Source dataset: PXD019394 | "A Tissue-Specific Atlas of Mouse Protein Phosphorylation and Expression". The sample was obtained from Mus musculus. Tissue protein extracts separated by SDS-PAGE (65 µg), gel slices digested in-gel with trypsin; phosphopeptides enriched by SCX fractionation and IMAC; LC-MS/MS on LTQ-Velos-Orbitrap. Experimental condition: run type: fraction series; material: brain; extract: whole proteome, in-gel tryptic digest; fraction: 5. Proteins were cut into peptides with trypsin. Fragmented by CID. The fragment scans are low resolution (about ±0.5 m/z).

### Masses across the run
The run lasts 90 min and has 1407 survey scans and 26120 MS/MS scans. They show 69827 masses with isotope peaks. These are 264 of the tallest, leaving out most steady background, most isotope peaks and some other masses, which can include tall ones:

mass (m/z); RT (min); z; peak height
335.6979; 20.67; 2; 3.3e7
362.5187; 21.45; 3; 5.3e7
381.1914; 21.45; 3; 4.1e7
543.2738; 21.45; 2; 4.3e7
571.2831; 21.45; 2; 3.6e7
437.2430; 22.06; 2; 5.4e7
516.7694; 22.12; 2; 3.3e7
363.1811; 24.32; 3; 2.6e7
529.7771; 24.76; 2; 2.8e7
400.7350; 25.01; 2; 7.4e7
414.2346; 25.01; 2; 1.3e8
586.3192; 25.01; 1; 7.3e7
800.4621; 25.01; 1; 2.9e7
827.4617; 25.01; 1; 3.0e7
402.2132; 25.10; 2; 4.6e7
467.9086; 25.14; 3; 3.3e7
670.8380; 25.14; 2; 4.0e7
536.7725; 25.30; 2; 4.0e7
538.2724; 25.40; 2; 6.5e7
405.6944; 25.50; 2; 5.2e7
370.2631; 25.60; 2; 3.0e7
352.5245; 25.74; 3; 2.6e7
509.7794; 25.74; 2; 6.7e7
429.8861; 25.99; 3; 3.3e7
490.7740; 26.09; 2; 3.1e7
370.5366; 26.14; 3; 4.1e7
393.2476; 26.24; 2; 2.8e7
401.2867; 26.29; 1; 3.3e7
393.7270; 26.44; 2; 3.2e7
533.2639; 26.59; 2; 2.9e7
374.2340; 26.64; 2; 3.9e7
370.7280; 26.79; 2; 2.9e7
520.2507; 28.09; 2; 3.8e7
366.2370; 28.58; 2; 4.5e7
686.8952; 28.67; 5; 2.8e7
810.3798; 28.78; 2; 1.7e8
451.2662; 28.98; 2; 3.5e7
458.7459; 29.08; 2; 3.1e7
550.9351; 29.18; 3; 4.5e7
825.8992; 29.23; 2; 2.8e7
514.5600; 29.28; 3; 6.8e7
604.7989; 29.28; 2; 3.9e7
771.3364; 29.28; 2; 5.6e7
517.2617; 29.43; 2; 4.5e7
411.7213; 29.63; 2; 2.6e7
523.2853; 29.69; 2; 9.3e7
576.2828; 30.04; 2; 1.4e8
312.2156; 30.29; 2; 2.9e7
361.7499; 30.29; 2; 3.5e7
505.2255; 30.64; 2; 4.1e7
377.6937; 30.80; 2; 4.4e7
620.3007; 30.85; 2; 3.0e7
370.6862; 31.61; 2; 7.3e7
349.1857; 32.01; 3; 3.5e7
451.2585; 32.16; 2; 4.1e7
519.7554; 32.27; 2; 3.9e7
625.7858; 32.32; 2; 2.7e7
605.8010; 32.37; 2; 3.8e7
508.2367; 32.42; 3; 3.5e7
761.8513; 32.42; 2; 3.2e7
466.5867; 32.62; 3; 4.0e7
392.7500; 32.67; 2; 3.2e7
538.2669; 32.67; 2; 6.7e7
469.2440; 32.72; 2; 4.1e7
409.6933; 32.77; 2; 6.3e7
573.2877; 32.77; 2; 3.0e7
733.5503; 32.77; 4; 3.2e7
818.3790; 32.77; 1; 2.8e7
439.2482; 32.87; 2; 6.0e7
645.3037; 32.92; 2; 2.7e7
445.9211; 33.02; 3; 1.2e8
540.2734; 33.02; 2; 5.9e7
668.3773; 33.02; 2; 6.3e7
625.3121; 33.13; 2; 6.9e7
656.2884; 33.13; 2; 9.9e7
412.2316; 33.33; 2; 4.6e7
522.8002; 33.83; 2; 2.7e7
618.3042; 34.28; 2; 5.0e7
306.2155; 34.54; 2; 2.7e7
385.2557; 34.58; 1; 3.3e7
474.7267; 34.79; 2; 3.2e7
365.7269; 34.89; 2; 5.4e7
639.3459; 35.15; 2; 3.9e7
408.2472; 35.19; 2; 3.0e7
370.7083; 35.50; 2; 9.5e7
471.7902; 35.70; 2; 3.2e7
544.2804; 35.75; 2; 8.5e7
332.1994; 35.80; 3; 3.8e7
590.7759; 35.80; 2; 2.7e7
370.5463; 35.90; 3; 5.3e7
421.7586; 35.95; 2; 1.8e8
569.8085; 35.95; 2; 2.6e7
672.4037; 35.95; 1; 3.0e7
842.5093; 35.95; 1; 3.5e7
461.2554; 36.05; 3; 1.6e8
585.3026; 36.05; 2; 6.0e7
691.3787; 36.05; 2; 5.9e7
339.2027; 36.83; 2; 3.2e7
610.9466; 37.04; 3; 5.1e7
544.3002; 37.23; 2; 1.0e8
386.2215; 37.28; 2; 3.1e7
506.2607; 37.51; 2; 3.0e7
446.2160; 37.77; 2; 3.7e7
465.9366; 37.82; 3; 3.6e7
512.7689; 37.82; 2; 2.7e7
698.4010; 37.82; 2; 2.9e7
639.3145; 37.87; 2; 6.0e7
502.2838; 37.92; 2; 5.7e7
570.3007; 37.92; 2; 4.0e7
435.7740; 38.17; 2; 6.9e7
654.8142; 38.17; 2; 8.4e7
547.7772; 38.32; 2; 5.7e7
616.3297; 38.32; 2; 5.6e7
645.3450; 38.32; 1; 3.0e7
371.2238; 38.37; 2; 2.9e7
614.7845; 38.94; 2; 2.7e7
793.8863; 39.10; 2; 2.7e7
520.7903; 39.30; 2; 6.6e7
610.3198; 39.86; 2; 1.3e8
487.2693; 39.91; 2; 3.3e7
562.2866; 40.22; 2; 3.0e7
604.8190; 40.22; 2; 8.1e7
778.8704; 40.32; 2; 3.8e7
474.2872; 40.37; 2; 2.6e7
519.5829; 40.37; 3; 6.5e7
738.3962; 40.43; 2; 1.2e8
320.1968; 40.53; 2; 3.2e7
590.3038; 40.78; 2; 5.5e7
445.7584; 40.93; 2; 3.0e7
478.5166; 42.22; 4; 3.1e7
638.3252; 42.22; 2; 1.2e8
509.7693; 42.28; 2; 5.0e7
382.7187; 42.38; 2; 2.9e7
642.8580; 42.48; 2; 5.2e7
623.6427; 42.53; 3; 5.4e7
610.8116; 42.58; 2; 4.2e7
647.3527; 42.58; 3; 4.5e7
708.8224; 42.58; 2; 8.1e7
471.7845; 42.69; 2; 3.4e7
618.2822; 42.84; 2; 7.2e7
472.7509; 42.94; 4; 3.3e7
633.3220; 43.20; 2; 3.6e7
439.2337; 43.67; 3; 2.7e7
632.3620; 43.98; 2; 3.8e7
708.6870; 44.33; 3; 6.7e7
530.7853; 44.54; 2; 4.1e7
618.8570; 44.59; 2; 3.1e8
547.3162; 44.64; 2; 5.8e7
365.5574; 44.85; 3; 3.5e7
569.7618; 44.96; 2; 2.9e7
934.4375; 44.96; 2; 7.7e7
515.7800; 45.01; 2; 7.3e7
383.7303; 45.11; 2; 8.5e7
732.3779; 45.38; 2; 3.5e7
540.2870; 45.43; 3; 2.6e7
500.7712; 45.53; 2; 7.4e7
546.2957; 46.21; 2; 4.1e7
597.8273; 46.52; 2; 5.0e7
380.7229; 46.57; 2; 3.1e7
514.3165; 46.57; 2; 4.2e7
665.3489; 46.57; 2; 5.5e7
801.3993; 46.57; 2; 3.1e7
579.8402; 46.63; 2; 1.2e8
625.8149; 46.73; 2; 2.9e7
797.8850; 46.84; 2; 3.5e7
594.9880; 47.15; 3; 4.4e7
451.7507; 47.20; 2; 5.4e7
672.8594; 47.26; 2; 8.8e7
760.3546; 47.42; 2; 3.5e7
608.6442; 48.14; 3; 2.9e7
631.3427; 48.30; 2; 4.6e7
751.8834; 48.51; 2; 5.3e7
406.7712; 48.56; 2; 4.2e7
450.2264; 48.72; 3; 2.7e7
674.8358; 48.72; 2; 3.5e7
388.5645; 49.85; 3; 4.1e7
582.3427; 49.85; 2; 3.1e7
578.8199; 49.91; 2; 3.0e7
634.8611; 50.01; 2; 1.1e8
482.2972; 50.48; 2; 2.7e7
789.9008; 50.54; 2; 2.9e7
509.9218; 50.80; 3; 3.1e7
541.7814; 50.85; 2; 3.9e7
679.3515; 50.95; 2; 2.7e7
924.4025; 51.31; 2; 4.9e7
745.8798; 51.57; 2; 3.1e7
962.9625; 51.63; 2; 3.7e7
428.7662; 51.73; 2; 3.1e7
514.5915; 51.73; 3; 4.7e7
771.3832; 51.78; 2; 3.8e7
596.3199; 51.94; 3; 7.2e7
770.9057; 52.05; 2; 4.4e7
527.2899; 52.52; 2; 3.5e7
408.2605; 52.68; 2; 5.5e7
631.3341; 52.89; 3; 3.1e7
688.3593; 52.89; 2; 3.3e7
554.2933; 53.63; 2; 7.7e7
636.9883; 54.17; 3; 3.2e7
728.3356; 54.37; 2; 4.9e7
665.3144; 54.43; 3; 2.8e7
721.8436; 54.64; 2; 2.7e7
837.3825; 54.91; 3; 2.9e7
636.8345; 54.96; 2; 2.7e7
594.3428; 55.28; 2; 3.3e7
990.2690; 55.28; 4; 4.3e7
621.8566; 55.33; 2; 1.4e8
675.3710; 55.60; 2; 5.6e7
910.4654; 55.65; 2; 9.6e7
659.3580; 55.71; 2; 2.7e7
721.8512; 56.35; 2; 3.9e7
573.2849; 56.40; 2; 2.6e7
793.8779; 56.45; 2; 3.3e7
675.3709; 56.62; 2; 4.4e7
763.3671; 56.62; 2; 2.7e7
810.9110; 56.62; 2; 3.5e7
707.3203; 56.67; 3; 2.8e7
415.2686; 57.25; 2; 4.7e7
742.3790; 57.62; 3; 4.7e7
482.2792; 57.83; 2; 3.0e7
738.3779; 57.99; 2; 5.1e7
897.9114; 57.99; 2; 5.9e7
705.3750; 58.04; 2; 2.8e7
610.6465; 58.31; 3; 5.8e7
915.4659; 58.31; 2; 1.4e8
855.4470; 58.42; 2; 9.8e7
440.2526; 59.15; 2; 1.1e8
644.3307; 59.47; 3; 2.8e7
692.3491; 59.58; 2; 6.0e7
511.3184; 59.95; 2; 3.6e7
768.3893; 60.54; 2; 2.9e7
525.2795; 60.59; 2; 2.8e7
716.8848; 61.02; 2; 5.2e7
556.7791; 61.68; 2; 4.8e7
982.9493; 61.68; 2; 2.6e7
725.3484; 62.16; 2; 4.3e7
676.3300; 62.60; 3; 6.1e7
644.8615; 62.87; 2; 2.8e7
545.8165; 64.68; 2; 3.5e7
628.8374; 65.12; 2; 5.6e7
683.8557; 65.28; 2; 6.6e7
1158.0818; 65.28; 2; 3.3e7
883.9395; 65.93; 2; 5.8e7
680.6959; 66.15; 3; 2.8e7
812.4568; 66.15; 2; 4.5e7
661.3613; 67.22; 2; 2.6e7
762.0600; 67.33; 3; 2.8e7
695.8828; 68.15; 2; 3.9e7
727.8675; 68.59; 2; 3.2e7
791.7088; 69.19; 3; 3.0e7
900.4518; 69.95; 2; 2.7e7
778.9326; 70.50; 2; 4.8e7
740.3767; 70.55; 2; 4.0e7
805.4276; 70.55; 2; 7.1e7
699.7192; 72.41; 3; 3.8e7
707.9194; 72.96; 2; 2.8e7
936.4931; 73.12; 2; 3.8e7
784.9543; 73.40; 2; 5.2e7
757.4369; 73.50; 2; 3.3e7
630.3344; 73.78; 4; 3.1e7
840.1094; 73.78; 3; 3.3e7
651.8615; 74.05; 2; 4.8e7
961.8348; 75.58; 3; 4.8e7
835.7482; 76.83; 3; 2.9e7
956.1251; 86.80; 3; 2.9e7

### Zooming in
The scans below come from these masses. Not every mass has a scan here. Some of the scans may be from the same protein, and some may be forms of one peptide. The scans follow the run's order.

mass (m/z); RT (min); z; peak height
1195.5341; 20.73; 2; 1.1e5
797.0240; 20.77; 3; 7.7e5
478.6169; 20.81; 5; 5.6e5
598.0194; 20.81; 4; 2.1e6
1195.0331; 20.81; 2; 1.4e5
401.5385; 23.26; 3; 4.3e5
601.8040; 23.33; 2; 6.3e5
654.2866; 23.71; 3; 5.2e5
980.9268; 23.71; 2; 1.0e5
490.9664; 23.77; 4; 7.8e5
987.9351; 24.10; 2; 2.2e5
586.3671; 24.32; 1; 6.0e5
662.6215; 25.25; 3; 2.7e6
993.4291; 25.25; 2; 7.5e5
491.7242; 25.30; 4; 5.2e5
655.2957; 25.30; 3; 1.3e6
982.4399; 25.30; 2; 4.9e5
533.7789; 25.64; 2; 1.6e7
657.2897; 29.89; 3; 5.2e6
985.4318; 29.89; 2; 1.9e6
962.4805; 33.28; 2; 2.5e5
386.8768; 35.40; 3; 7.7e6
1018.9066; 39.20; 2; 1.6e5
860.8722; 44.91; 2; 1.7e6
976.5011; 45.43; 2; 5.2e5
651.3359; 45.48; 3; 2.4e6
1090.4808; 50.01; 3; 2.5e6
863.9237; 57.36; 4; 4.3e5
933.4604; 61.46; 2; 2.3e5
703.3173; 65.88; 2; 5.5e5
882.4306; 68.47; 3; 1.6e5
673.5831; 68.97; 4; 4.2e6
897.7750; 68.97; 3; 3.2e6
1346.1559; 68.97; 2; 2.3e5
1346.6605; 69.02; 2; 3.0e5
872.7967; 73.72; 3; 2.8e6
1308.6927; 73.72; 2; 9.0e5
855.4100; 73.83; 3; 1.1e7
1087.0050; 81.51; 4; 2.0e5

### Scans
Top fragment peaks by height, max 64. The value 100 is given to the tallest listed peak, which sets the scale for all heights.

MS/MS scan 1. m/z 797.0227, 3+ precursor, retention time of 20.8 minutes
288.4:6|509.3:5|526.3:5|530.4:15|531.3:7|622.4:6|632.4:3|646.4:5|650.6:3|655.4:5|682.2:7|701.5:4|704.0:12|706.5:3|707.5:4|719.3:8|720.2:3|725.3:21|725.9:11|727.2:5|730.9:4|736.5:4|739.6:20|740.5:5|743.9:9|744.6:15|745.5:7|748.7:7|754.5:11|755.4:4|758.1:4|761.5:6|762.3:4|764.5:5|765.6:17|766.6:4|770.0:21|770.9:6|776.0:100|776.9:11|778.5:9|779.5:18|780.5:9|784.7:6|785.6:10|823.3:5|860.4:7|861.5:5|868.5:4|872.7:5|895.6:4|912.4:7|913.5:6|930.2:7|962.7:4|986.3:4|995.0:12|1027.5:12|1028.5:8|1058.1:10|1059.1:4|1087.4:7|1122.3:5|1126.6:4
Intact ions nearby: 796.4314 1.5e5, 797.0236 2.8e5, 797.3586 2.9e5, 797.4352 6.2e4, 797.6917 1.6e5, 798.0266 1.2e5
Possible identities:
- SEGKEDVDKM(ox)QVDQEEGGHQK, very high
Protein: Heat shock 70 kDa protein 4L (Hspa4l, P48722)
Peaks accounted for:
y5: 526.3
y6: 655.4
y8: 912.4
y9: 1027.5
y10: 1126.6
y12(2+): 701.5
y13(2+): 765.6
y16(2+): 930.2
y19(3+): 725.3
b6: 646.4
b8: 860.4
b11(2+): 632.4
b13(2+): 739.6
b19(2+): 1058.1
b8 M+1: 861.5
y9 M+1: 1028.5

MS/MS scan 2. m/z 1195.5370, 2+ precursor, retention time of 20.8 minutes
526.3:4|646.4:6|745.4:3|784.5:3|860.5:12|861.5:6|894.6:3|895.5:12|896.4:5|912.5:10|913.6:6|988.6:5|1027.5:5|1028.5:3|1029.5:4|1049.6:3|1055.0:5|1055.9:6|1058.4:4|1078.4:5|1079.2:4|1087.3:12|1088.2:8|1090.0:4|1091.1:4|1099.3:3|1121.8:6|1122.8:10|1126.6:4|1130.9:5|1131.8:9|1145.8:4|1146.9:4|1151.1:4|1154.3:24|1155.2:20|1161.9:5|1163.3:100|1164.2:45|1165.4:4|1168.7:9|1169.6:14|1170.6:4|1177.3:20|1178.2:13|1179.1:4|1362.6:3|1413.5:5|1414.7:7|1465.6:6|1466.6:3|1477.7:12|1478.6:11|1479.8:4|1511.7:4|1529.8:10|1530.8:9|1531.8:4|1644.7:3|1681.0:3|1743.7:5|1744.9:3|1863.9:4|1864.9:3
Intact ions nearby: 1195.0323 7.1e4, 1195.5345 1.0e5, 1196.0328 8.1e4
Possible identities:
- SEGKEDVDKM(ox)QVDQEEGGHQK as its M+1 isotope, very high
Protein: Heat shock 70 kDa protein 4L (Hspa4l, P48722)
Peaks accounted for:
y5: 526.3
y7: 784.5
y8: 912.5
y9: 1027.5
y10: 1126.6
y13: 1529.8
y14: 1644.7
y19(2+): 1087.3
b6: 646.4
b7: 745.4
b8: 860.5
b9: 988.6
b12: 1362.6
b13: 1477.7
b16: 1863.9
y8-H2O: 894.6
y8-NH3: 895.5
y13-H2O: 1511.7
b8 M+1: 861.5
y8-NH3 M+1: 896.4
y8 M+1: 913.6
y9 M+1: 1028.5
b13 M+1: 1478.6
y13 M+1: 1530.8
b16 M+1: 1864.9

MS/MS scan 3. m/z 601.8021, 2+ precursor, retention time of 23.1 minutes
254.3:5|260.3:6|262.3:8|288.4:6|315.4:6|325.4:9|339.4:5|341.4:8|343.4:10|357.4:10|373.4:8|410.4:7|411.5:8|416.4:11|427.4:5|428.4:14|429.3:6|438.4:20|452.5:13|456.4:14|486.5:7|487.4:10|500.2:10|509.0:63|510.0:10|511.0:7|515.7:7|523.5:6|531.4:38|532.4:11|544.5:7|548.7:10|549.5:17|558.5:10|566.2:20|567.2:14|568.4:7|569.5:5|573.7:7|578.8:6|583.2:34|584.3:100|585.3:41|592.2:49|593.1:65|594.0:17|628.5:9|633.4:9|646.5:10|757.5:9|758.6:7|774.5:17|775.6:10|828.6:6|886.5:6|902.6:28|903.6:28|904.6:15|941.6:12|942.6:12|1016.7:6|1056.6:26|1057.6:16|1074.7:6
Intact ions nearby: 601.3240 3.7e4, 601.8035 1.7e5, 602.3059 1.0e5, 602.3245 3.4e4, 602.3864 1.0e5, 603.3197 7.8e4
Possible identities:
- GEIEQDRIDK, very high
Protein: a variant or close relative of Plasma membrane calcium-transporting ATPase 2 (Atp2b2, Q9R0K7)
Peaks accounted for:
y2: 262.3
y4: 531.4
y5: 646.5
y6: 774.5
y7: 903.6
y7(2+): 452.5
y8: 1016.7
y8(2+): 509.0
b4: 429.3
b7: 828.6
b8: 941.6
b9: 1056.6
y3-H2O: 357.4
y5-H2O: 628.5
y7-NH3: 886.5
precursor-H2O(2+): 593.1
y4 M+1: 532.4
y6 M+1: 775.6
y7 M+1: 904.6
b9 M+1: 1057.6

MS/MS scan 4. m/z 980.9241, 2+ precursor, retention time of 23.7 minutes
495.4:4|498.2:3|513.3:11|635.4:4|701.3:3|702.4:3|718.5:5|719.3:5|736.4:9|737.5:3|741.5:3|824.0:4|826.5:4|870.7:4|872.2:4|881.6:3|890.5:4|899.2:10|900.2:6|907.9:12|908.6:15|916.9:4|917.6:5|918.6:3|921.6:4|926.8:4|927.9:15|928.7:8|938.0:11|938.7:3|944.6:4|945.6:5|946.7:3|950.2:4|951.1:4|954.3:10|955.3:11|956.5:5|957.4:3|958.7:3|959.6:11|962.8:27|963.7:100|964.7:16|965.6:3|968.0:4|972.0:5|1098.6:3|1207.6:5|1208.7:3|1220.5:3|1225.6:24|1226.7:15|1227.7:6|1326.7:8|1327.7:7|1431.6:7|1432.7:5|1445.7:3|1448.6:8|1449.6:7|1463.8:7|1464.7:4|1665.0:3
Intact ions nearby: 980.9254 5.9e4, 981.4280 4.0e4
Possible identities:
- C(cam)HAEHTPEEEIDHTGAK, very high
Protein: Heat shock 70 kDa protein 4L (Hspa4l, P48722)
Peaks accounted for:
y5: 513.3
y7: 741.5
y11: 1225.6
y12: 1326.7
y13: 1463.8
b4: 498.2
b5: 635.4
b6: 736.4
b10: 1220.5
b12: 1448.6
b16(2+): 907.9
y5-H2O: 495.4
y11-H2O: 1207.6
y13-H2O: 1445.7
b6-H2O: 718.5
precursor-H2O(2+): 972.0
b6 M+1: 737.5
y11 M+1: 1226.7
y12 M+1: 1327.7
b12 M+1: 1449.6
y13 M+1: 1464.7

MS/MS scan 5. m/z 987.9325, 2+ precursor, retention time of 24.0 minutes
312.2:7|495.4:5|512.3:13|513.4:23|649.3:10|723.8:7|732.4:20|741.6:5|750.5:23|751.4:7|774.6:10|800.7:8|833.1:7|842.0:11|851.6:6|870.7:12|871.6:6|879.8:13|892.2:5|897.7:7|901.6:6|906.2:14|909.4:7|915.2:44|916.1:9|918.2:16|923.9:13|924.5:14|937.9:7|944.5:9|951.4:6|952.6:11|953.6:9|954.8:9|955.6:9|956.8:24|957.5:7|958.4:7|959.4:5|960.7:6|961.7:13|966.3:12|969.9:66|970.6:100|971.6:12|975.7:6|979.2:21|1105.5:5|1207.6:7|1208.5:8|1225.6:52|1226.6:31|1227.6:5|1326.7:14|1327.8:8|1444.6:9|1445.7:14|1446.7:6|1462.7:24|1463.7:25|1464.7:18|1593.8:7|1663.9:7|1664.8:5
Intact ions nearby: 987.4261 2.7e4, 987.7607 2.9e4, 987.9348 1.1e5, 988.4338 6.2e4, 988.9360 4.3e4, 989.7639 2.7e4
Against scan 4, the neutral mass is about 14.02 Da heavier. Recurring here: scan 4's y5, y7, y11, y12 and y13. Moved by the same mass, divided by the ion's charge: scan 4's b4 to 512.3, b5 to 649.3, b6 to 750.5, b12 to 1462.7, b16(2+) to 915.2.
Possible identities:
- C(pam)HAEHTPEEEIDHTGAK, moderate
Protein: Heat shock 70 kDa protein 4L (Hspa4l, P48722), if the peptide is right
Peaks accounted for:
y5: 513.4
y7: 741.6
y11: 1225.6
y12: 1326.7
y13: 1463.7
y15: 1663.9
b2: 312.2
b4: 512.3
b5: 649.3
b6: 750.5
b9: 1105.5
b12: 1462.7
b16(2+): 915.2
y5-H2O: 495.4
y11-H2O: 1207.6
y11-NH3: 1208.5
b8-H2O: 958.4
b12-H2O: 1444.6
b6-H2O or y13(2+): 732.4
y8 or b15-H2O(2+): 870.7
y13-H2O or b12-NH3: 1445.7
precursor-H2O(2+): 979.2
b6 M+1: 751.4
y11 M+1: 1226.6
y12 M+1: 1327.8
y13 M+1: 1464.7
y15 M+1: 1664.8

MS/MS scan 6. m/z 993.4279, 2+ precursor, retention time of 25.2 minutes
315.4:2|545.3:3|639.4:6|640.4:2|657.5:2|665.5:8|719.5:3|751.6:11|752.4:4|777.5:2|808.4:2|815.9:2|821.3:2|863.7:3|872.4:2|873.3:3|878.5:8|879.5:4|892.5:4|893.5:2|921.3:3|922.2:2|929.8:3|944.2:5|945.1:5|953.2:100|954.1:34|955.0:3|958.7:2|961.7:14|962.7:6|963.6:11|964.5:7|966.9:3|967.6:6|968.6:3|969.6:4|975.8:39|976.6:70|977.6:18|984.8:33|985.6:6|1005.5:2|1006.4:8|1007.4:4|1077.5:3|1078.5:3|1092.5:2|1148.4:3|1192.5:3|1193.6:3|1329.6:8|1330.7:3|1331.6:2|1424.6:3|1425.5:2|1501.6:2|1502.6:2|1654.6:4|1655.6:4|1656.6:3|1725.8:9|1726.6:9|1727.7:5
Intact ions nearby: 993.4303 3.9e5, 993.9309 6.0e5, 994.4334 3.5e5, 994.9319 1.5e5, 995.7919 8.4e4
Possible identities:
- QNLEGDHNDAAM(ox)ETEAPK, very high
Protein: Heat shock 70 kDa protein 4L (Hspa4l, P48722)
Peaks accounted for:
y3: 315.4
y5: 545.3
y7: 821.3
y8: 892.5
y9: 963.6
y10: 1078.5
y11: 1192.5
y12: 1329.6
y12(2+): 665.5
y14: 1501.6
y14(2+): 751.6
y15(2+): 815.9
b6-H2O: 639.4
b7-NH3: 777.5
b9-H2O: 1005.5
b9-NH3: 1006.4
b10-NH3: 1077.5
b11-NH3: 1148.4
b13-NH3: 1424.6
b15-NH3: 1654.6
b16-NH3 or y16-H2O: 1725.8
precursor-H2O(2+): 984.8
y8 M+1: 893.5
y9 M+1: 964.5
b9-NH3 M+1: 1007.4
y12 M+1: 1330.7
b13-NH3 M+1: 1425.5
y14 M+1: 1502.6
b15-NH3 M+1: 1655.6

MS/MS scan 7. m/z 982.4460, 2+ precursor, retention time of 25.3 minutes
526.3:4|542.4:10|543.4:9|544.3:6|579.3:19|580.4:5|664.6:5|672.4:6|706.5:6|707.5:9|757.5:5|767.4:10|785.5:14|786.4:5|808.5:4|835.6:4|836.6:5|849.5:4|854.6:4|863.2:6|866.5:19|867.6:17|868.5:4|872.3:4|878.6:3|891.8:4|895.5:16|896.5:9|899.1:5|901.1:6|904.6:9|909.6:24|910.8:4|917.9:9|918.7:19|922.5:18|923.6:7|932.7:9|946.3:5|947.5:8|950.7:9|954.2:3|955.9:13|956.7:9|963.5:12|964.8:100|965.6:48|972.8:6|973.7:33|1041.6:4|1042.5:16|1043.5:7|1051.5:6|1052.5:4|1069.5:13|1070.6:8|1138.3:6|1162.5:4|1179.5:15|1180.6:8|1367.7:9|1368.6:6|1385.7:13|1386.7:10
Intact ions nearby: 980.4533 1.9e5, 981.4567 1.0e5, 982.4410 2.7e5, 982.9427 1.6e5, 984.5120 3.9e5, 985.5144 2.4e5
Possible identities:
- EREEQIHFSNDSNSSGK, very high
Protein: Microtubule-associated protein (Map4, E9PZ43)
Peaks accounted for:
y6: 579.3
y8: 808.5
y9: 895.5
y10: 1042.5
y11: 1179.5
b4: 544.3
b5: 672.4
b6: 785.5
b7: 922.5
b8: 1069.5
b11: 1385.7
y11-NH3: 1162.5
b4-H2O: 526.3
b6-H2O: 767.4
b7-H2O: 904.6
b8-H2O: 1051.5
b11-H2O: 1367.7
a6: 757.5
a8: 1041.6
precursor-H2O(2+): 973.7
y6 M+1: 580.4
b6 M+1: 786.4
y9 M+1: 896.5
b7 M+1: 923.6
y10 M+1: 1043.5
b8 M+1: 1070.6
y11 M+1: 1180.6
b11 M+1: 1386.7

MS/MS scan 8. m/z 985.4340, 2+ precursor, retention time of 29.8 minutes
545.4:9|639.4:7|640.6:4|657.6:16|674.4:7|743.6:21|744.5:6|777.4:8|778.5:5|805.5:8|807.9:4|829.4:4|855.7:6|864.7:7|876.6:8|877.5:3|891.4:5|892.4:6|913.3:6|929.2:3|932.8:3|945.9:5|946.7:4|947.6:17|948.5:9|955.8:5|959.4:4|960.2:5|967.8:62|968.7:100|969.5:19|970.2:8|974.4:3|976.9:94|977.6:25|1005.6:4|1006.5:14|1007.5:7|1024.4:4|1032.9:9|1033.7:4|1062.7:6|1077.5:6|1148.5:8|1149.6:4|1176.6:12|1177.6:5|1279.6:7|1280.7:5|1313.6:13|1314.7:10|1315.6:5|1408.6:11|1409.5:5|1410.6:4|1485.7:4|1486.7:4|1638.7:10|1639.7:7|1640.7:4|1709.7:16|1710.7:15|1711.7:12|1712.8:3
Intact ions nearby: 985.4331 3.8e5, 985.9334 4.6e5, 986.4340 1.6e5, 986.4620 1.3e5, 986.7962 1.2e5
Compared with scan 6, the neutral mass is about 15.99 Da lighter. The peaks in common include scan 6's y5. Shifted by that mass: that scan's y7 to 805.5, y8 to 876.6, y9 to 947.6, y10 to 1062.7, y11 to 1176.6.
Possible identities:
- QNLEGDHNDAAMETEAPK, very high
Protein: Heat shock 70 kDa protein 4L (Hspa4l, P48722)
Peaks accounted for:
y5: 545.4
y6: 674.4
y7: 805.5
y8: 876.6
y9: 947.6
y10: 1062.7
y11: 1176.6
y12: 1313.6
y14: 1485.7
y14(2+): 743.6
b6-H2O: 639.4
b7-NH3: 777.4
b8-NH3: 891.4
b9-H2O: 1005.6
b9-NH3: 1006.5
b10-NH3: 1077.5
b11-NH3: 1148.5
b12-NH3: 1279.6
b13-NH3: 1408.6
b15-NH3: 1638.7
b16-NH3: 1709.7
y12(2+) or b6: 657.6
precursor-H2O(2+): 976.9
b7-NH3 M+1: 778.5
y8 M+1: 877.5
y9 M+1: 948.5
b9-NH3 M+1: 1007.5
b11-NH3 M+1: 1149.6
y11 M+1: 1177.6
b12-NH3 M+1: 1280.7
y12 M+1: 1314.7
b13-NH3 M+1: 1409.5
b15-NH3 M+1: 1639.7
b16-NH3 M+1: 1710.7

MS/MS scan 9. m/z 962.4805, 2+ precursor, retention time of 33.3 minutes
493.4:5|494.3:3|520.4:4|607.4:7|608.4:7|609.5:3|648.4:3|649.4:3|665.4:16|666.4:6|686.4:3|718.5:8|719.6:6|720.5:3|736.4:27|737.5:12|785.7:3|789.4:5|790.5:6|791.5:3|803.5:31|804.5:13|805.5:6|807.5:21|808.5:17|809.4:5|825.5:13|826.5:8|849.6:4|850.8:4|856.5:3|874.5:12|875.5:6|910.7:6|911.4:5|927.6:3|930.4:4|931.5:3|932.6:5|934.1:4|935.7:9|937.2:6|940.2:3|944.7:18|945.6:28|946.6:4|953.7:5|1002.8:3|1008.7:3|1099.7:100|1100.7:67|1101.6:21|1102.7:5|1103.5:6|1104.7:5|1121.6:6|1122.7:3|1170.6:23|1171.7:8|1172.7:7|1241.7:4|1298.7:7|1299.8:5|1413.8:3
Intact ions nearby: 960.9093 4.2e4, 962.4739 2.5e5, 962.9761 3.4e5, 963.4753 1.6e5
Possible identities:
- EPLGNDGAAPGAAPVSGSAASK, high
Protein: Vacuolar protein sorting-associated protein 11 homolog (Vps11, Q91W86)
Peaks accounted for:
y6: 520.4
y7: 607.4
y9: 803.5
y10: 874.5
y11: 945.6
y13: 1099.7
y14: 1170.6
y15: 1241.7
y16: 1298.7
y17: 1413.8
y20(2+): 849.6
b9: 825.5
b13: 1121.6
y10-H2O: 856.5
y11-H2O: 927.6
b5-H2O: 493.4
b7-H2O: 665.4
b8-H2O: 736.4
b9-H2O: 807.5
b13-H2O: 1103.5
precursor-H2O(2+): 953.7
y9 M+1: 804.5
b9 M+1: 826.5
y10 M+1: 875.5
y11 M+1: 946.6
y13 M+1: 1100.7
b13 M+1: 1122.7
y14 M+1: 1171.7

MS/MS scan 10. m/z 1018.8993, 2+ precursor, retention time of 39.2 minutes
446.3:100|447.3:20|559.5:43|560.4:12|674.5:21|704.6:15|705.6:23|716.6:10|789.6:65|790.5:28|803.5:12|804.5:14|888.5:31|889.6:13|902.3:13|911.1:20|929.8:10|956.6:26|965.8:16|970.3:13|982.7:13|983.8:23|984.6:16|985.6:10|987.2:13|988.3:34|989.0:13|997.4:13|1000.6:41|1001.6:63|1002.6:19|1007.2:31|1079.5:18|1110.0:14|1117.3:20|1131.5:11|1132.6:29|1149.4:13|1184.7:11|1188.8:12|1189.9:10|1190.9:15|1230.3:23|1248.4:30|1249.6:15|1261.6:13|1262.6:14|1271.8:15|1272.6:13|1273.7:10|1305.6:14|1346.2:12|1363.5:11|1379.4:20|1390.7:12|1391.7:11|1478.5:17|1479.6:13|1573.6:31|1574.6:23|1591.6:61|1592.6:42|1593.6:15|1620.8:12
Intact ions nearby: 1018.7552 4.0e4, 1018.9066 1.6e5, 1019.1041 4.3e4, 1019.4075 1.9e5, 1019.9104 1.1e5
Possible identities:
- SEAEDDEEDEVDDLPSSR, high
Protein: Kinase suppressor of Ras 1 (Ksr1, Q61097)
Peaks accounted for:
y4: 446.3
y5: 559.5
y6: 674.5
y7: 789.6
y8: 888.5
y10: 1132.6
y11: 1261.6
y12: 1390.7
y14: 1620.8
y16(2+): 911.1
b10: 1149.4
b11: 1248.4
b12: 1363.5
b13: 1478.5
b14: 1591.6
y9-NH3: 1000.6
b10-H2O: 1131.5
b14-H2O: 1573.6
y4 M+1: 447.3
y5 M+1: 560.4
y7 M+1: 790.5
y8 M+1: 889.6
y12 M+1: 1391.7
b13 M+1: 1479.6
b14-H2O M+1: 1574.6
b14 M+1: 1592.6

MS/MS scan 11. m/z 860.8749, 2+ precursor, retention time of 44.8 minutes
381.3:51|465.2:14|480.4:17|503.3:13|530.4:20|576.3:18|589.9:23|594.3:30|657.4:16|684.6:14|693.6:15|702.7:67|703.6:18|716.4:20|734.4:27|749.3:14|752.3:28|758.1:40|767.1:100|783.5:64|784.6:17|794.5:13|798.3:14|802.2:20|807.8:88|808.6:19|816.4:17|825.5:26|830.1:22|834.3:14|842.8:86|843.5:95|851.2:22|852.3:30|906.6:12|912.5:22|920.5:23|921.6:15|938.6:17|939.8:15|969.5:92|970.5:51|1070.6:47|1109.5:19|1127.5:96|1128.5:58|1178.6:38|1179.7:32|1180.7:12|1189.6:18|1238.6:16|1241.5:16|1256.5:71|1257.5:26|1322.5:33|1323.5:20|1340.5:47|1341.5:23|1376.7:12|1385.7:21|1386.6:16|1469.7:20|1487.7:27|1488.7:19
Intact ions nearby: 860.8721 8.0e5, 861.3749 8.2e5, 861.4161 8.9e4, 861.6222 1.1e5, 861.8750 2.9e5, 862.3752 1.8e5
Possible identities:
- TSFEEGTGEC(pam)EVFSK, moderate
Protein: Heat shock 70 kDa protein 4L (Hspa4l, P48722), if the peptide is right
Peaks accounted for:
y3: 381.3
y4: 480.4
y6: 783.5
y7: 912.5
y8: 969.5
y9: 1070.6
y10: 1127.5
y11: 1256.5
y12: 1385.7
y12(2+): 693.6
y13(2+): 767.1
b4: 465.2
b5: 594.3
b7: 752.3
b11: 1241.5
b12: 1340.5
b13: 1487.7
y10-H2O: 1109.5
y11-H2O: 1238.6
b5-H2O: 576.3
b7-H2O: 734.4
b13-H2O: 1469.7
y6 M+1: 784.6
y8 M+1: 970.5
y10 M+1: 1128.5
y11 M+1: 1257.5
b12 M+1: 1341.5
y12 M+1: 1386.6
b13 M+1: 1488.7

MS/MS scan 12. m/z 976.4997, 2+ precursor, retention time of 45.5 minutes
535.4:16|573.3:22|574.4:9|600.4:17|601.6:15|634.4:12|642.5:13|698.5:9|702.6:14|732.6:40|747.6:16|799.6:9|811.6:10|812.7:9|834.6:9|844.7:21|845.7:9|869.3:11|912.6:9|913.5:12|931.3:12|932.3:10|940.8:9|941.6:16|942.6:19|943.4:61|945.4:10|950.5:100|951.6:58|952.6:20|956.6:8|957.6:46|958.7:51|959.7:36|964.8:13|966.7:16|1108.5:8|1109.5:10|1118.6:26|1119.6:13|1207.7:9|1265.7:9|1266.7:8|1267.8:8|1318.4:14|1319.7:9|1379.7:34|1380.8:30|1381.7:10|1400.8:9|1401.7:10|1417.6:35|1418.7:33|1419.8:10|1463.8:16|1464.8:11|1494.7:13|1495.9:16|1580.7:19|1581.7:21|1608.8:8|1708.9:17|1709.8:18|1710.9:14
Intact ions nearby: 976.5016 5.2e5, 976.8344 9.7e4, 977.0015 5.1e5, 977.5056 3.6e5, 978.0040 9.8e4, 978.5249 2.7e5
Possible identities:
- SKELDNFC(cam)NPIVYKPK, very high
Protein: Heat shock 70 kDa protein 4L (Hspa4l, P48722)
Peaks accounted for:
y4: 535.4
y5: 634.4
y6: 747.6
y7: 844.7
y8: 958.7
y9: 1118.6
y10: 1265.7
y11: 1379.7
y12: 1494.7
y14(2+): 869.3
b5: 573.3
b9: 1108.5
b12: 1417.6
b13: 1580.7
b14: 1708.9
y8-NH3: 941.6
b5 M+1: 574.4
y7 M+1: 845.7
y8 M+1: 959.7
y9 M+1: 1119.6
y10 M+1: 1266.7
y11 M+1: 1380.8
b12 M+1: 1418.7
b13 M+1: 1581.7
b14 M+1: 1709.8

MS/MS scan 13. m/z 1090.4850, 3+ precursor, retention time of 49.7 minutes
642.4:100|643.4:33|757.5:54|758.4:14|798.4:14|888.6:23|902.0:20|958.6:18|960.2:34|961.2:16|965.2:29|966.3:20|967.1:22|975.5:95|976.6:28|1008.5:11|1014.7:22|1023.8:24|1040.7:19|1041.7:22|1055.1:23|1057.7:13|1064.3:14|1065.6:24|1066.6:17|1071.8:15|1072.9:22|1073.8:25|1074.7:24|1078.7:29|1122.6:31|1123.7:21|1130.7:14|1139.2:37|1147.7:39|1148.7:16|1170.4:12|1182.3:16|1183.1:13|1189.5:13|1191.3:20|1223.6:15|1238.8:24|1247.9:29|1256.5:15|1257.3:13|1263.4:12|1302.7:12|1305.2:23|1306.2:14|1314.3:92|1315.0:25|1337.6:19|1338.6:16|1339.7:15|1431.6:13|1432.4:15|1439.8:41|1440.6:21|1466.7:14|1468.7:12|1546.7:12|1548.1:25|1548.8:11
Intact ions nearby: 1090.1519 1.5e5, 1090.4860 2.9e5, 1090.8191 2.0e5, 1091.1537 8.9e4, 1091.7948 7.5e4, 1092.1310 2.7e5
Possible identities:
- AGVYPEKDQAENEDGAQENTFSMDPQLER as its M+1 isotope, high
Protein: Dynamin-2 (Dnm2, P39054)
Peaks accounted for:
y5: 642.4
y6: 757.5
y7: 888.6
y8: 975.5
y9: 1122.6
y10: 1223.6
y11: 1337.6
y12: 1466.7
y25(2+): 1439.8
y25(3+): 960.2
b12: 1302.7
b14: 1546.7
b17(2+): 902.0
b19(2+): 1023.8
b21(2+): 1147.7
b22(2+): 1191.3
b23(2+): 1256.5
b24(2+): 1314.3
b28(2+): 1548.1
b22-H2O(2+): 1182.3
b24-H2O(2+): 1305.2
b19-H2O(2+) or y26(3+): 1014.7
y5 M+1: 643.4
y6 M+1: 758.4
y8 M+1: 976.6
y9 M+1: 1123.7
y11 M+1: 1338.6

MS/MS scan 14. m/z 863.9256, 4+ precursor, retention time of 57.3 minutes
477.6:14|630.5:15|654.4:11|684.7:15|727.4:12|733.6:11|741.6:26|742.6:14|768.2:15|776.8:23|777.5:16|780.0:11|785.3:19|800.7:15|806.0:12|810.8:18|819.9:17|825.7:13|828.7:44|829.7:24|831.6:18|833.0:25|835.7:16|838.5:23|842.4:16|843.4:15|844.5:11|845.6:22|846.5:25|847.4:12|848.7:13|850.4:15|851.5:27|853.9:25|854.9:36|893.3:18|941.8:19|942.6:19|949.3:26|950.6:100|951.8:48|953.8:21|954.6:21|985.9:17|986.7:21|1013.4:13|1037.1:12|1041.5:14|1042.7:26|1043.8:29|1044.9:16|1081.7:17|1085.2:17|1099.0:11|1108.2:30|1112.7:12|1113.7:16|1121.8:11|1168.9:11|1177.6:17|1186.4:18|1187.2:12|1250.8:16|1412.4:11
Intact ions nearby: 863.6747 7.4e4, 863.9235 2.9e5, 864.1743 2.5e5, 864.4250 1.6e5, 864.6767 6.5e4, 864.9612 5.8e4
Possible identities:
- ISENYSDKSDVENADESSSSILKPLISPAAER as its M+1 isotope, low
- ISENYSDKSDVEN(deam)ADESSSSILKPLISPAAER, very low
- ISEN(deam)YSDKSDVENADESSSSILKPLISPAAER, very low
Protein: Electrogenic sodium bicarbonate cotransporter 1 (Slc4a4, O88343), if the peptide is right
Fragments explained for the leading candidate:
y6: 630.5
y10: 1081.7
y16(2+): 828.7
y17(2+): 893.3
y18(2+): 950.6
y8-H2O: 838.5
y14(2+) or b13(2+): 741.6
b18(2+) or y19(2+): 985.9

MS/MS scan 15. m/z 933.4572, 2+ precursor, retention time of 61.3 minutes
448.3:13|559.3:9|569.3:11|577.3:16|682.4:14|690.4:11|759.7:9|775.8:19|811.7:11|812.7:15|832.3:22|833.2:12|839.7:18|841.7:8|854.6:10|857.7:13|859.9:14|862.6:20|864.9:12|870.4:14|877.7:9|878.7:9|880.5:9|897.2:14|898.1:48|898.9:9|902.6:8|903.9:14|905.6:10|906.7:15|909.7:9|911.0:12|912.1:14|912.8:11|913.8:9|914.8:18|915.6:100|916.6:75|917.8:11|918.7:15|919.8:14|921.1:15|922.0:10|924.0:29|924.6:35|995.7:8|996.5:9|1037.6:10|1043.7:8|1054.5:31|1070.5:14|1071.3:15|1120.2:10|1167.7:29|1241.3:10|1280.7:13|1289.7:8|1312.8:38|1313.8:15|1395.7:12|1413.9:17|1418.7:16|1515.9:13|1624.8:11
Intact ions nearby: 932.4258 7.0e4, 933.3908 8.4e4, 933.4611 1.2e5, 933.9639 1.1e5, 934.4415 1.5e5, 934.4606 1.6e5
Possible identities:
- QLTQDLLNSYIEN(deam)EGK, high
Protein: Heat shock 70 kDa protein 4L (Hspa4l, P48722)
Peaks accounted for:
y4: 448.3
y5: 577.3
y6: 690.4
y9: 1054.5
y10: 1167.7
y11: 1280.7
y12: 1395.7
y14: 1624.8
b11: 1289.7
b12: 1418.7
y5-H2O: 559.3
b5-NH3: 569.3
b6-NH3: 682.4
b9-H2O: 995.7
b9-NH3: 996.5
precursor-H2O(2+): 924.6

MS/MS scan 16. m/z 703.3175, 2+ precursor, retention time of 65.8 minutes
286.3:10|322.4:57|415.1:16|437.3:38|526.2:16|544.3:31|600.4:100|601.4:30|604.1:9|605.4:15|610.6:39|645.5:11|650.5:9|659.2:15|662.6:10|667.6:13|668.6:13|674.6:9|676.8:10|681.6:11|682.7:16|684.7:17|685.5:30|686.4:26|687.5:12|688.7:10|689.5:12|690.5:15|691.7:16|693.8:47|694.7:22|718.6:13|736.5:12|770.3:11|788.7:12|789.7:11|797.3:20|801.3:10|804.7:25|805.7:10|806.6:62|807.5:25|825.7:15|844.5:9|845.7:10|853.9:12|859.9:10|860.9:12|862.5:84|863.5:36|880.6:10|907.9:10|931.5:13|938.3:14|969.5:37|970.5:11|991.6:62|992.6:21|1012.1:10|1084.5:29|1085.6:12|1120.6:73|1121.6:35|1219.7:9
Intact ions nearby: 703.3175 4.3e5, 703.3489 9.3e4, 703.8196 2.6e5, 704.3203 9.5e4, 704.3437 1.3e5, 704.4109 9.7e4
Possible identities:
- N(deam)AVEEYVYDFR, very high
Protein: Heat shock 70 kDa protein 4L (Hspa4l, P48722)
Peaks accounted for:
y2: 322.4
y3: 437.3
y4: 600.4
y6: 862.5
y7: 991.6
y8: 1120.6
y9: 1219.7
y9(2+): 610.6
b3: 286.3
b5: 544.3
b7: 806.6
b8: 969.5
b9: 1084.5
y6-H2O: 844.5
b5-H2O: 526.2
b6-H2O: 689.5
precursor-H2O(2+): 693.8
y4 M+1: 601.4
b7 M+1: 807.5
y6 M+1: 863.5
b8 M+1: 970.5
y7 M+1: 992.6
b9 M+1: 1085.6
y8 M+1: 1121.6

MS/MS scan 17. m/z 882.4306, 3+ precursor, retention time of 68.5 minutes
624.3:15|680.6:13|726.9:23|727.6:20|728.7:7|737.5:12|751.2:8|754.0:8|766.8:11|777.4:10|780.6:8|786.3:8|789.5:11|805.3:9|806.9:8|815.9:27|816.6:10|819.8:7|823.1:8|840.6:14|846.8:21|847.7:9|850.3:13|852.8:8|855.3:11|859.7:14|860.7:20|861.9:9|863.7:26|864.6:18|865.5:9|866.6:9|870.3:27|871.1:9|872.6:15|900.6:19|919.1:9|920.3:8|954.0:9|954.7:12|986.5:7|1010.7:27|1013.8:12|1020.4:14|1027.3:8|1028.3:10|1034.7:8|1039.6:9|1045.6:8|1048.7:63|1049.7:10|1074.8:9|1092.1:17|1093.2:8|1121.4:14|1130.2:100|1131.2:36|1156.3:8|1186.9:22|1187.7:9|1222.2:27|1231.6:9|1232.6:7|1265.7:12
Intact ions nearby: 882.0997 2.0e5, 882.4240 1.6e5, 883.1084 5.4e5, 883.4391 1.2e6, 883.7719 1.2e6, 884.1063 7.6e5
Possible identities:
- ALVLC(cam)QM(ox)HDFQDGVLYLYEQGK as its M+2 isotope, high
Protein: Vacuolar protein sorting-associated protein 11 homolog (Vps11, Q91W86)
Peaks accounted for:
y5: 624.3
y6: 737.5
y7: 900.6
y13(2+): 780.6
b10: 1231.6
b11(2+): 680.6
b14(2+): 815.9
b15(2+): 872.6
b16(2+): 954.0
b17(2+): 1010.7
b18(2+): 1092.1
b10 M+1: 1232.6

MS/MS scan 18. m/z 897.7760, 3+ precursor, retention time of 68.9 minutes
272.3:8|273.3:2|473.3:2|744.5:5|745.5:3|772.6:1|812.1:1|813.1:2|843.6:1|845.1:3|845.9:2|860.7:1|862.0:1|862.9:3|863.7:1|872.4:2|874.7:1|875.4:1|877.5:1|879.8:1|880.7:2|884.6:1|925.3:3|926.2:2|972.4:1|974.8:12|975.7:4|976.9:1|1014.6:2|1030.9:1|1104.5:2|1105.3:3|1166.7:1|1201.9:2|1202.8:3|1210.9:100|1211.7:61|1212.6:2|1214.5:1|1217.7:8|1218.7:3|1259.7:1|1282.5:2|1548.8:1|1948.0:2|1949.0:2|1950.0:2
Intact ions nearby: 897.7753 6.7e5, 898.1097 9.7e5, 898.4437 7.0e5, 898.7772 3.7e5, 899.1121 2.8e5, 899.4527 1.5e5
Possible identities:
- KEPFELEAFYTNLHEVPYPDPR, high
Protein: Heat shock 70 kDa protein 4L (Hspa4l, P48722)
Peaks accounted for:
y2: 272.3
y20(2+): 1217.7
b15(2+): 925.3
b20(2+): 1210.9
b20-H2O(2+): 1201.9
y16(2+) or b16(2+): 974.8

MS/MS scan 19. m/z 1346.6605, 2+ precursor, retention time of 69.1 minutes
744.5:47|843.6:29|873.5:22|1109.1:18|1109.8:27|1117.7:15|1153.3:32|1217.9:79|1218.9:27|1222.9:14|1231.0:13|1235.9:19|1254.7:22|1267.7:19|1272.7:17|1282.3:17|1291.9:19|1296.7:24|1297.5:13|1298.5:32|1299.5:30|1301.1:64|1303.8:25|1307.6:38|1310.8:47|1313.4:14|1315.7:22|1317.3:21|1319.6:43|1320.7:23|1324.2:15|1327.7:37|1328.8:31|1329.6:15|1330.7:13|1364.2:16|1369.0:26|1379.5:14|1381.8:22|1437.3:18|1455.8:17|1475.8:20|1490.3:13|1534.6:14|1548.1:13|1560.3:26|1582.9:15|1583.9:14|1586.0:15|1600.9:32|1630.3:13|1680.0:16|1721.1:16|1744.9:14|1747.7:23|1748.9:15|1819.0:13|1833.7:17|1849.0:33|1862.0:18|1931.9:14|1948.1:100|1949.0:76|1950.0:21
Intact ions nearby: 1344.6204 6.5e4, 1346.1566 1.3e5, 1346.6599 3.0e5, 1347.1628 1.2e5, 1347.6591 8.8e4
Possible identities:
- KEPFELEAFYTNLHEVPYPDPR as its M+1 isotope, very high
Protein: Heat shock 70 kDa protein 4L (Hspa4l, P48722)
Peaks accounted for:
y7: 843.6
y9: 1109.8
y13: 1600.9
y15: 1819.0
y16: 1948.1
y20(2+): 1217.9
y21(2+): 1282.3
b7: 873.5
b10: 1254.7
b13: 1582.9
b15: 1849.0
b19(2+): 1153.3
y6 or b6: 744.5
y16 M+1: 1949.0

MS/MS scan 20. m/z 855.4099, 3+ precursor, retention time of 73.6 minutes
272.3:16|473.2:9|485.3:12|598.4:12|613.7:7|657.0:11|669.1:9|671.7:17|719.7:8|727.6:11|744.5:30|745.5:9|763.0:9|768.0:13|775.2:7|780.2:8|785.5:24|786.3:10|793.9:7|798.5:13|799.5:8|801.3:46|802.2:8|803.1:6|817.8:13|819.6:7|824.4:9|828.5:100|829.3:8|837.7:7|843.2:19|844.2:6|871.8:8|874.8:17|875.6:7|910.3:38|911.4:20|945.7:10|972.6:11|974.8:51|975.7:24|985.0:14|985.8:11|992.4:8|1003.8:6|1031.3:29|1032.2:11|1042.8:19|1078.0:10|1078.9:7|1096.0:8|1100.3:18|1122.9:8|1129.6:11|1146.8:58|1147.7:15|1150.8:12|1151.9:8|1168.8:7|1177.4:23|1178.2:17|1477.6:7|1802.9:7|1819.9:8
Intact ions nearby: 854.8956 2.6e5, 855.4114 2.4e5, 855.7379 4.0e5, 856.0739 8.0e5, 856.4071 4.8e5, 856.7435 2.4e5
Possible identities:
- EPFELEAFYTN(deam)LHEVPYPDPR, high
Protein: Heat shock 70 kDa protein 4L (Hspa4l, P48722)
Peaks accounted for:
y2: 272.3
y6: 744.5
y8: 972.6
y13(2+): 801.3
y14(2+): 874.8
y15: 1819.9
y15(2+): 910.3
y16(2+): 974.8
y18(2+): 1096.0
y19(3+): 780.2
b11(2+): 671.7
b19(2+): 1146.8
b4-H2O: 485.3
b5-H2O: 598.4
b7-H2O: 798.5
b8-H2O: 945.7
b6-H2O or y6-NH3: 727.6
b7-H2O M+1: 799.5

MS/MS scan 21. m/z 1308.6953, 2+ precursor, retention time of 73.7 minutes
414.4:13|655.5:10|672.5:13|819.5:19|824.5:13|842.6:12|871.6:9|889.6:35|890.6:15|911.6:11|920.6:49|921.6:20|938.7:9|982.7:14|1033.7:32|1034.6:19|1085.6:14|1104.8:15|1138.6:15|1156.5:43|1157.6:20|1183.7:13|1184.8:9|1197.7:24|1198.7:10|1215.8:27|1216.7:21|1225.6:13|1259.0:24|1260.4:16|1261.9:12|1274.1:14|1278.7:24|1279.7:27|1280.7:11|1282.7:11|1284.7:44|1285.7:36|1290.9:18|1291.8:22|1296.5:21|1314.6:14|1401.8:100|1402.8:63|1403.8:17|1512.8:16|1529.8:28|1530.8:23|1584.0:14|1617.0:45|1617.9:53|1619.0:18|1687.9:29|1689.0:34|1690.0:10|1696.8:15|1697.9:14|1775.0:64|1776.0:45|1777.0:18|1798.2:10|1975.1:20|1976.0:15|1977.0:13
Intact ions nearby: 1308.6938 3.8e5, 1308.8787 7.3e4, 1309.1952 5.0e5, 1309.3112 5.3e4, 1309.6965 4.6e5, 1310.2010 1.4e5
Possible identities:
- LSAGELASLSASQVPTALTFEEPVAK, very high
Protein: Microtubule-associated protein (Map4, E9PZ43)
Peaks accounted for:
y4: 414.4
y6: 672.5
y7: 819.5
y8: 920.6
y9: 1033.7
y10: 1104.8
y13: 1401.8
y14: 1529.8
y15: 1617.0
y16: 1687.9
y17: 1775.0
y19: 1975.1
b9: 842.6
b13: 1215.8
b16: 1512.8
b17: 1584.0
b9-H2O: 824.5
b10-H2O: 911.6
b11-H2O: 982.7
b13-H2O: 1197.7
y8 M+1: 921.6
y9 M+1: 1034.6
b13 M+1: 1216.7
y13 M+1: 1402.8
y14 M+1: 1530.8
y15 M+1: 1617.9
y16 M+1: 1689.0
y17 M+1: 1776.0
y19 M+1: 1976.0

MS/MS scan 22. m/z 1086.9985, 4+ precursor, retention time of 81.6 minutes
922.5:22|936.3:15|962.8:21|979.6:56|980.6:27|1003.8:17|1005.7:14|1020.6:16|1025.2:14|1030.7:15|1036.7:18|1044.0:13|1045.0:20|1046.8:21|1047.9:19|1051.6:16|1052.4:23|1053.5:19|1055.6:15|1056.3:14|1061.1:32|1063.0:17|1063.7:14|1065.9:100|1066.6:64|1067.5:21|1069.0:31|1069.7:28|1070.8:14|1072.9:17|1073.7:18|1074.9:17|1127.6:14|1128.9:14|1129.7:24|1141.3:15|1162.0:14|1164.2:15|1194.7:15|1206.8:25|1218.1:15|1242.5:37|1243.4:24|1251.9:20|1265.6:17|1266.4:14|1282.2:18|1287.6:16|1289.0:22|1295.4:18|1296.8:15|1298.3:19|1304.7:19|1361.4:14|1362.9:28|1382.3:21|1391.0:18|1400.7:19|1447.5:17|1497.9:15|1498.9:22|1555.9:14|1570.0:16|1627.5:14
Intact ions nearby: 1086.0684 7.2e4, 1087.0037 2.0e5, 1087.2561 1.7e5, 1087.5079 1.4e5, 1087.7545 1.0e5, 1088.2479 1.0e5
Possible identities:
- TASIKPEVALLDTQDMEN(deam)MSDDDGWEFVNLGDQQSFGIK, very low
- TASIKPEVALLDTQ(deam)DMENMSDDDGWEFVNLGDQQSFGIK, very low
- TASIKPEVALLDTQDMENMSDDDGWEFVNLGDQQSFGIK as its M+1 isotope, very low
Protein: Importin-5 (Ipo5, Q8BKC5), if the peptide is right
Fragments explained for the leading candidate:
y9: 979.6
y11: 1206.8
y24(2+): 1382.3
b19(2+): 1045.0
b26(2+): 1447.5
b29(2+): 1627.5
y21(2+) or b22-H2O(2+): 1194.7
y9 M+1: 980.6

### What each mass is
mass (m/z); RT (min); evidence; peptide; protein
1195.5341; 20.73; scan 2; SEGKEDVDKM(ox)QVDQEEGGHQK as its M+1 isotope; Hspa4l
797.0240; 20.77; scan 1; SEGKEDVDKM(ox)QVDQEEGGHQK; Hspa4l
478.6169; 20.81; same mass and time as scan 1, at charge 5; SEGKEDVDKM(ox)QVDQEEGGHQK; Hspa4l
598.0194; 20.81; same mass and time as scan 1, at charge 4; SEGKEDVDKM(ox)QVDQEEGGHQK; Hspa4l
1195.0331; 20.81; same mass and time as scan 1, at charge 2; SEGKEDVDKM(ox)QVDQEEGGHQK; Hspa4l
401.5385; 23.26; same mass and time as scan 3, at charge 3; GEIEQDRIDK; a variant or close relative of Atp2b2
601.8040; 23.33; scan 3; GEIEQDRIDK; a variant or close relative of Atp2b2
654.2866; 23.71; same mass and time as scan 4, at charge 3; C(cam)HAEHTPEEEIDHTGAK; Hspa4l
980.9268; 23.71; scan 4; C(cam)HAEHTPEEEIDHTGAK; Hspa4l
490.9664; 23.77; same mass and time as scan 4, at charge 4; C(cam)HAEHTPEEEIDHTGAK; Hspa4l
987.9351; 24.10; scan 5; C(pam)HAEHTPEEEIDHTGAK (uncertain); Hspa4l, if the peptide is right
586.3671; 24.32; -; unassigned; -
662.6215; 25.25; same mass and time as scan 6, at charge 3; QNLEGDHNDAAM(ox)ETEAPK; Hspa4l
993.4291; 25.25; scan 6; QNLEGDHNDAAM(ox)ETEAPK; Hspa4l
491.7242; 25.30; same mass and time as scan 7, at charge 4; EREEQIHFSNDSNSSGK; Map4
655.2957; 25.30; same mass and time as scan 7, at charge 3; EREEQIHFSNDSNSSGK; Map4
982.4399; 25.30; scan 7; EREEQIHFSNDSNSSGK; Map4
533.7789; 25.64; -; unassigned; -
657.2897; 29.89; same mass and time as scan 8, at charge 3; QNLEGDHNDAAMETEAPK; Hspa4l
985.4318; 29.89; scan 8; QNLEGDHNDAAMETEAPK; Hspa4l
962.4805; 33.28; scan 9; EPLGNDGAAPGAAPVSGSAASK; Vps11
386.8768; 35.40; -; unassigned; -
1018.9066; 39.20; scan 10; SEAEDDEEDEVDDLPSSR; Ksr1
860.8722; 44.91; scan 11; TSFEEGTGEC(pam)EVFSK (uncertain); Hspa4l, if the peptide is right
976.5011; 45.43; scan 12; SKELDNFC(cam)NPIVYKPK; Hspa4l
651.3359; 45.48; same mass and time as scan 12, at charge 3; SKELDNFC(cam)NPIVYKPK; Hspa4l
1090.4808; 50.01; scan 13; AGVYPEKDQAENEDGAQENTFSMDPQLER as its M+1 isotope; Dnm2
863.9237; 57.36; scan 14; ISENYSDKSDVENADESSSSILKPLISPAAER as its M+1 isotope (only a guess); Slc4a4, if the peptide is right
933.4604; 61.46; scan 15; QLTQDLLNSYIEN(deam)EGK; Hspa4l
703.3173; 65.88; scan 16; N(deam)AVEEYVYDFR; Hspa4l
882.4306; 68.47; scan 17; ALVLC(cam)QM(ox)HDFQDGVLYLYEQGK as its M+2 isotope; Vps11
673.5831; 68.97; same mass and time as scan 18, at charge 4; KEPFELEAFYTNLHEVPYPDPR; Hspa4l
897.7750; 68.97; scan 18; KEPFELEAFYTNLHEVPYPDPR; Hspa4l
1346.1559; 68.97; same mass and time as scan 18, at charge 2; KEPFELEAFYTNLHEVPYPDPR; Hspa4l
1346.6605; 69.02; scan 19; KEPFELEAFYTNLHEVPYPDPR as its M+1 isotope; Hspa4l
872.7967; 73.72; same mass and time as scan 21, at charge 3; LSAGELASLSASQVPTALTFEEPVAK; Map4
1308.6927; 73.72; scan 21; LSAGELASLSASQVPTALTFEEPVAK; Map4
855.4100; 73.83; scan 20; EPFELEAFYTN(deam)LHEVPYPDPR; Hspa4l
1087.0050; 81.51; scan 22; TASIKPEVALLDTQDMEN(deam)MSDDDGWEFVNLGDQQSFGIK (only a guess); Ipo5, if the peptide is right

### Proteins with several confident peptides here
- Scans 1, 2, 4, 6, 8, 12, 15, 16, 18, 19 and 20: 8 peptides of Heat shock 70 kDa protein 4L (Hspa4l, P48722). These scans cover residues 437-458, 501-556, 591-606, 622-632 and 775-790 of its 838 residues. Scans 5 and 11 may belong here too.
- Scans 7 and 21: 2 peptides of Microtubule-associated protein (Map4, E9PZ43). These scans cover residues 365-407 of its 933 residues.
- Scans 9 and 17: 2 peptides of Vacuolar protein sorting-associated protein 11 homolog (Vps11, Q91W86). These scans cover residues 20-41 and 666-687 of its 941 residues.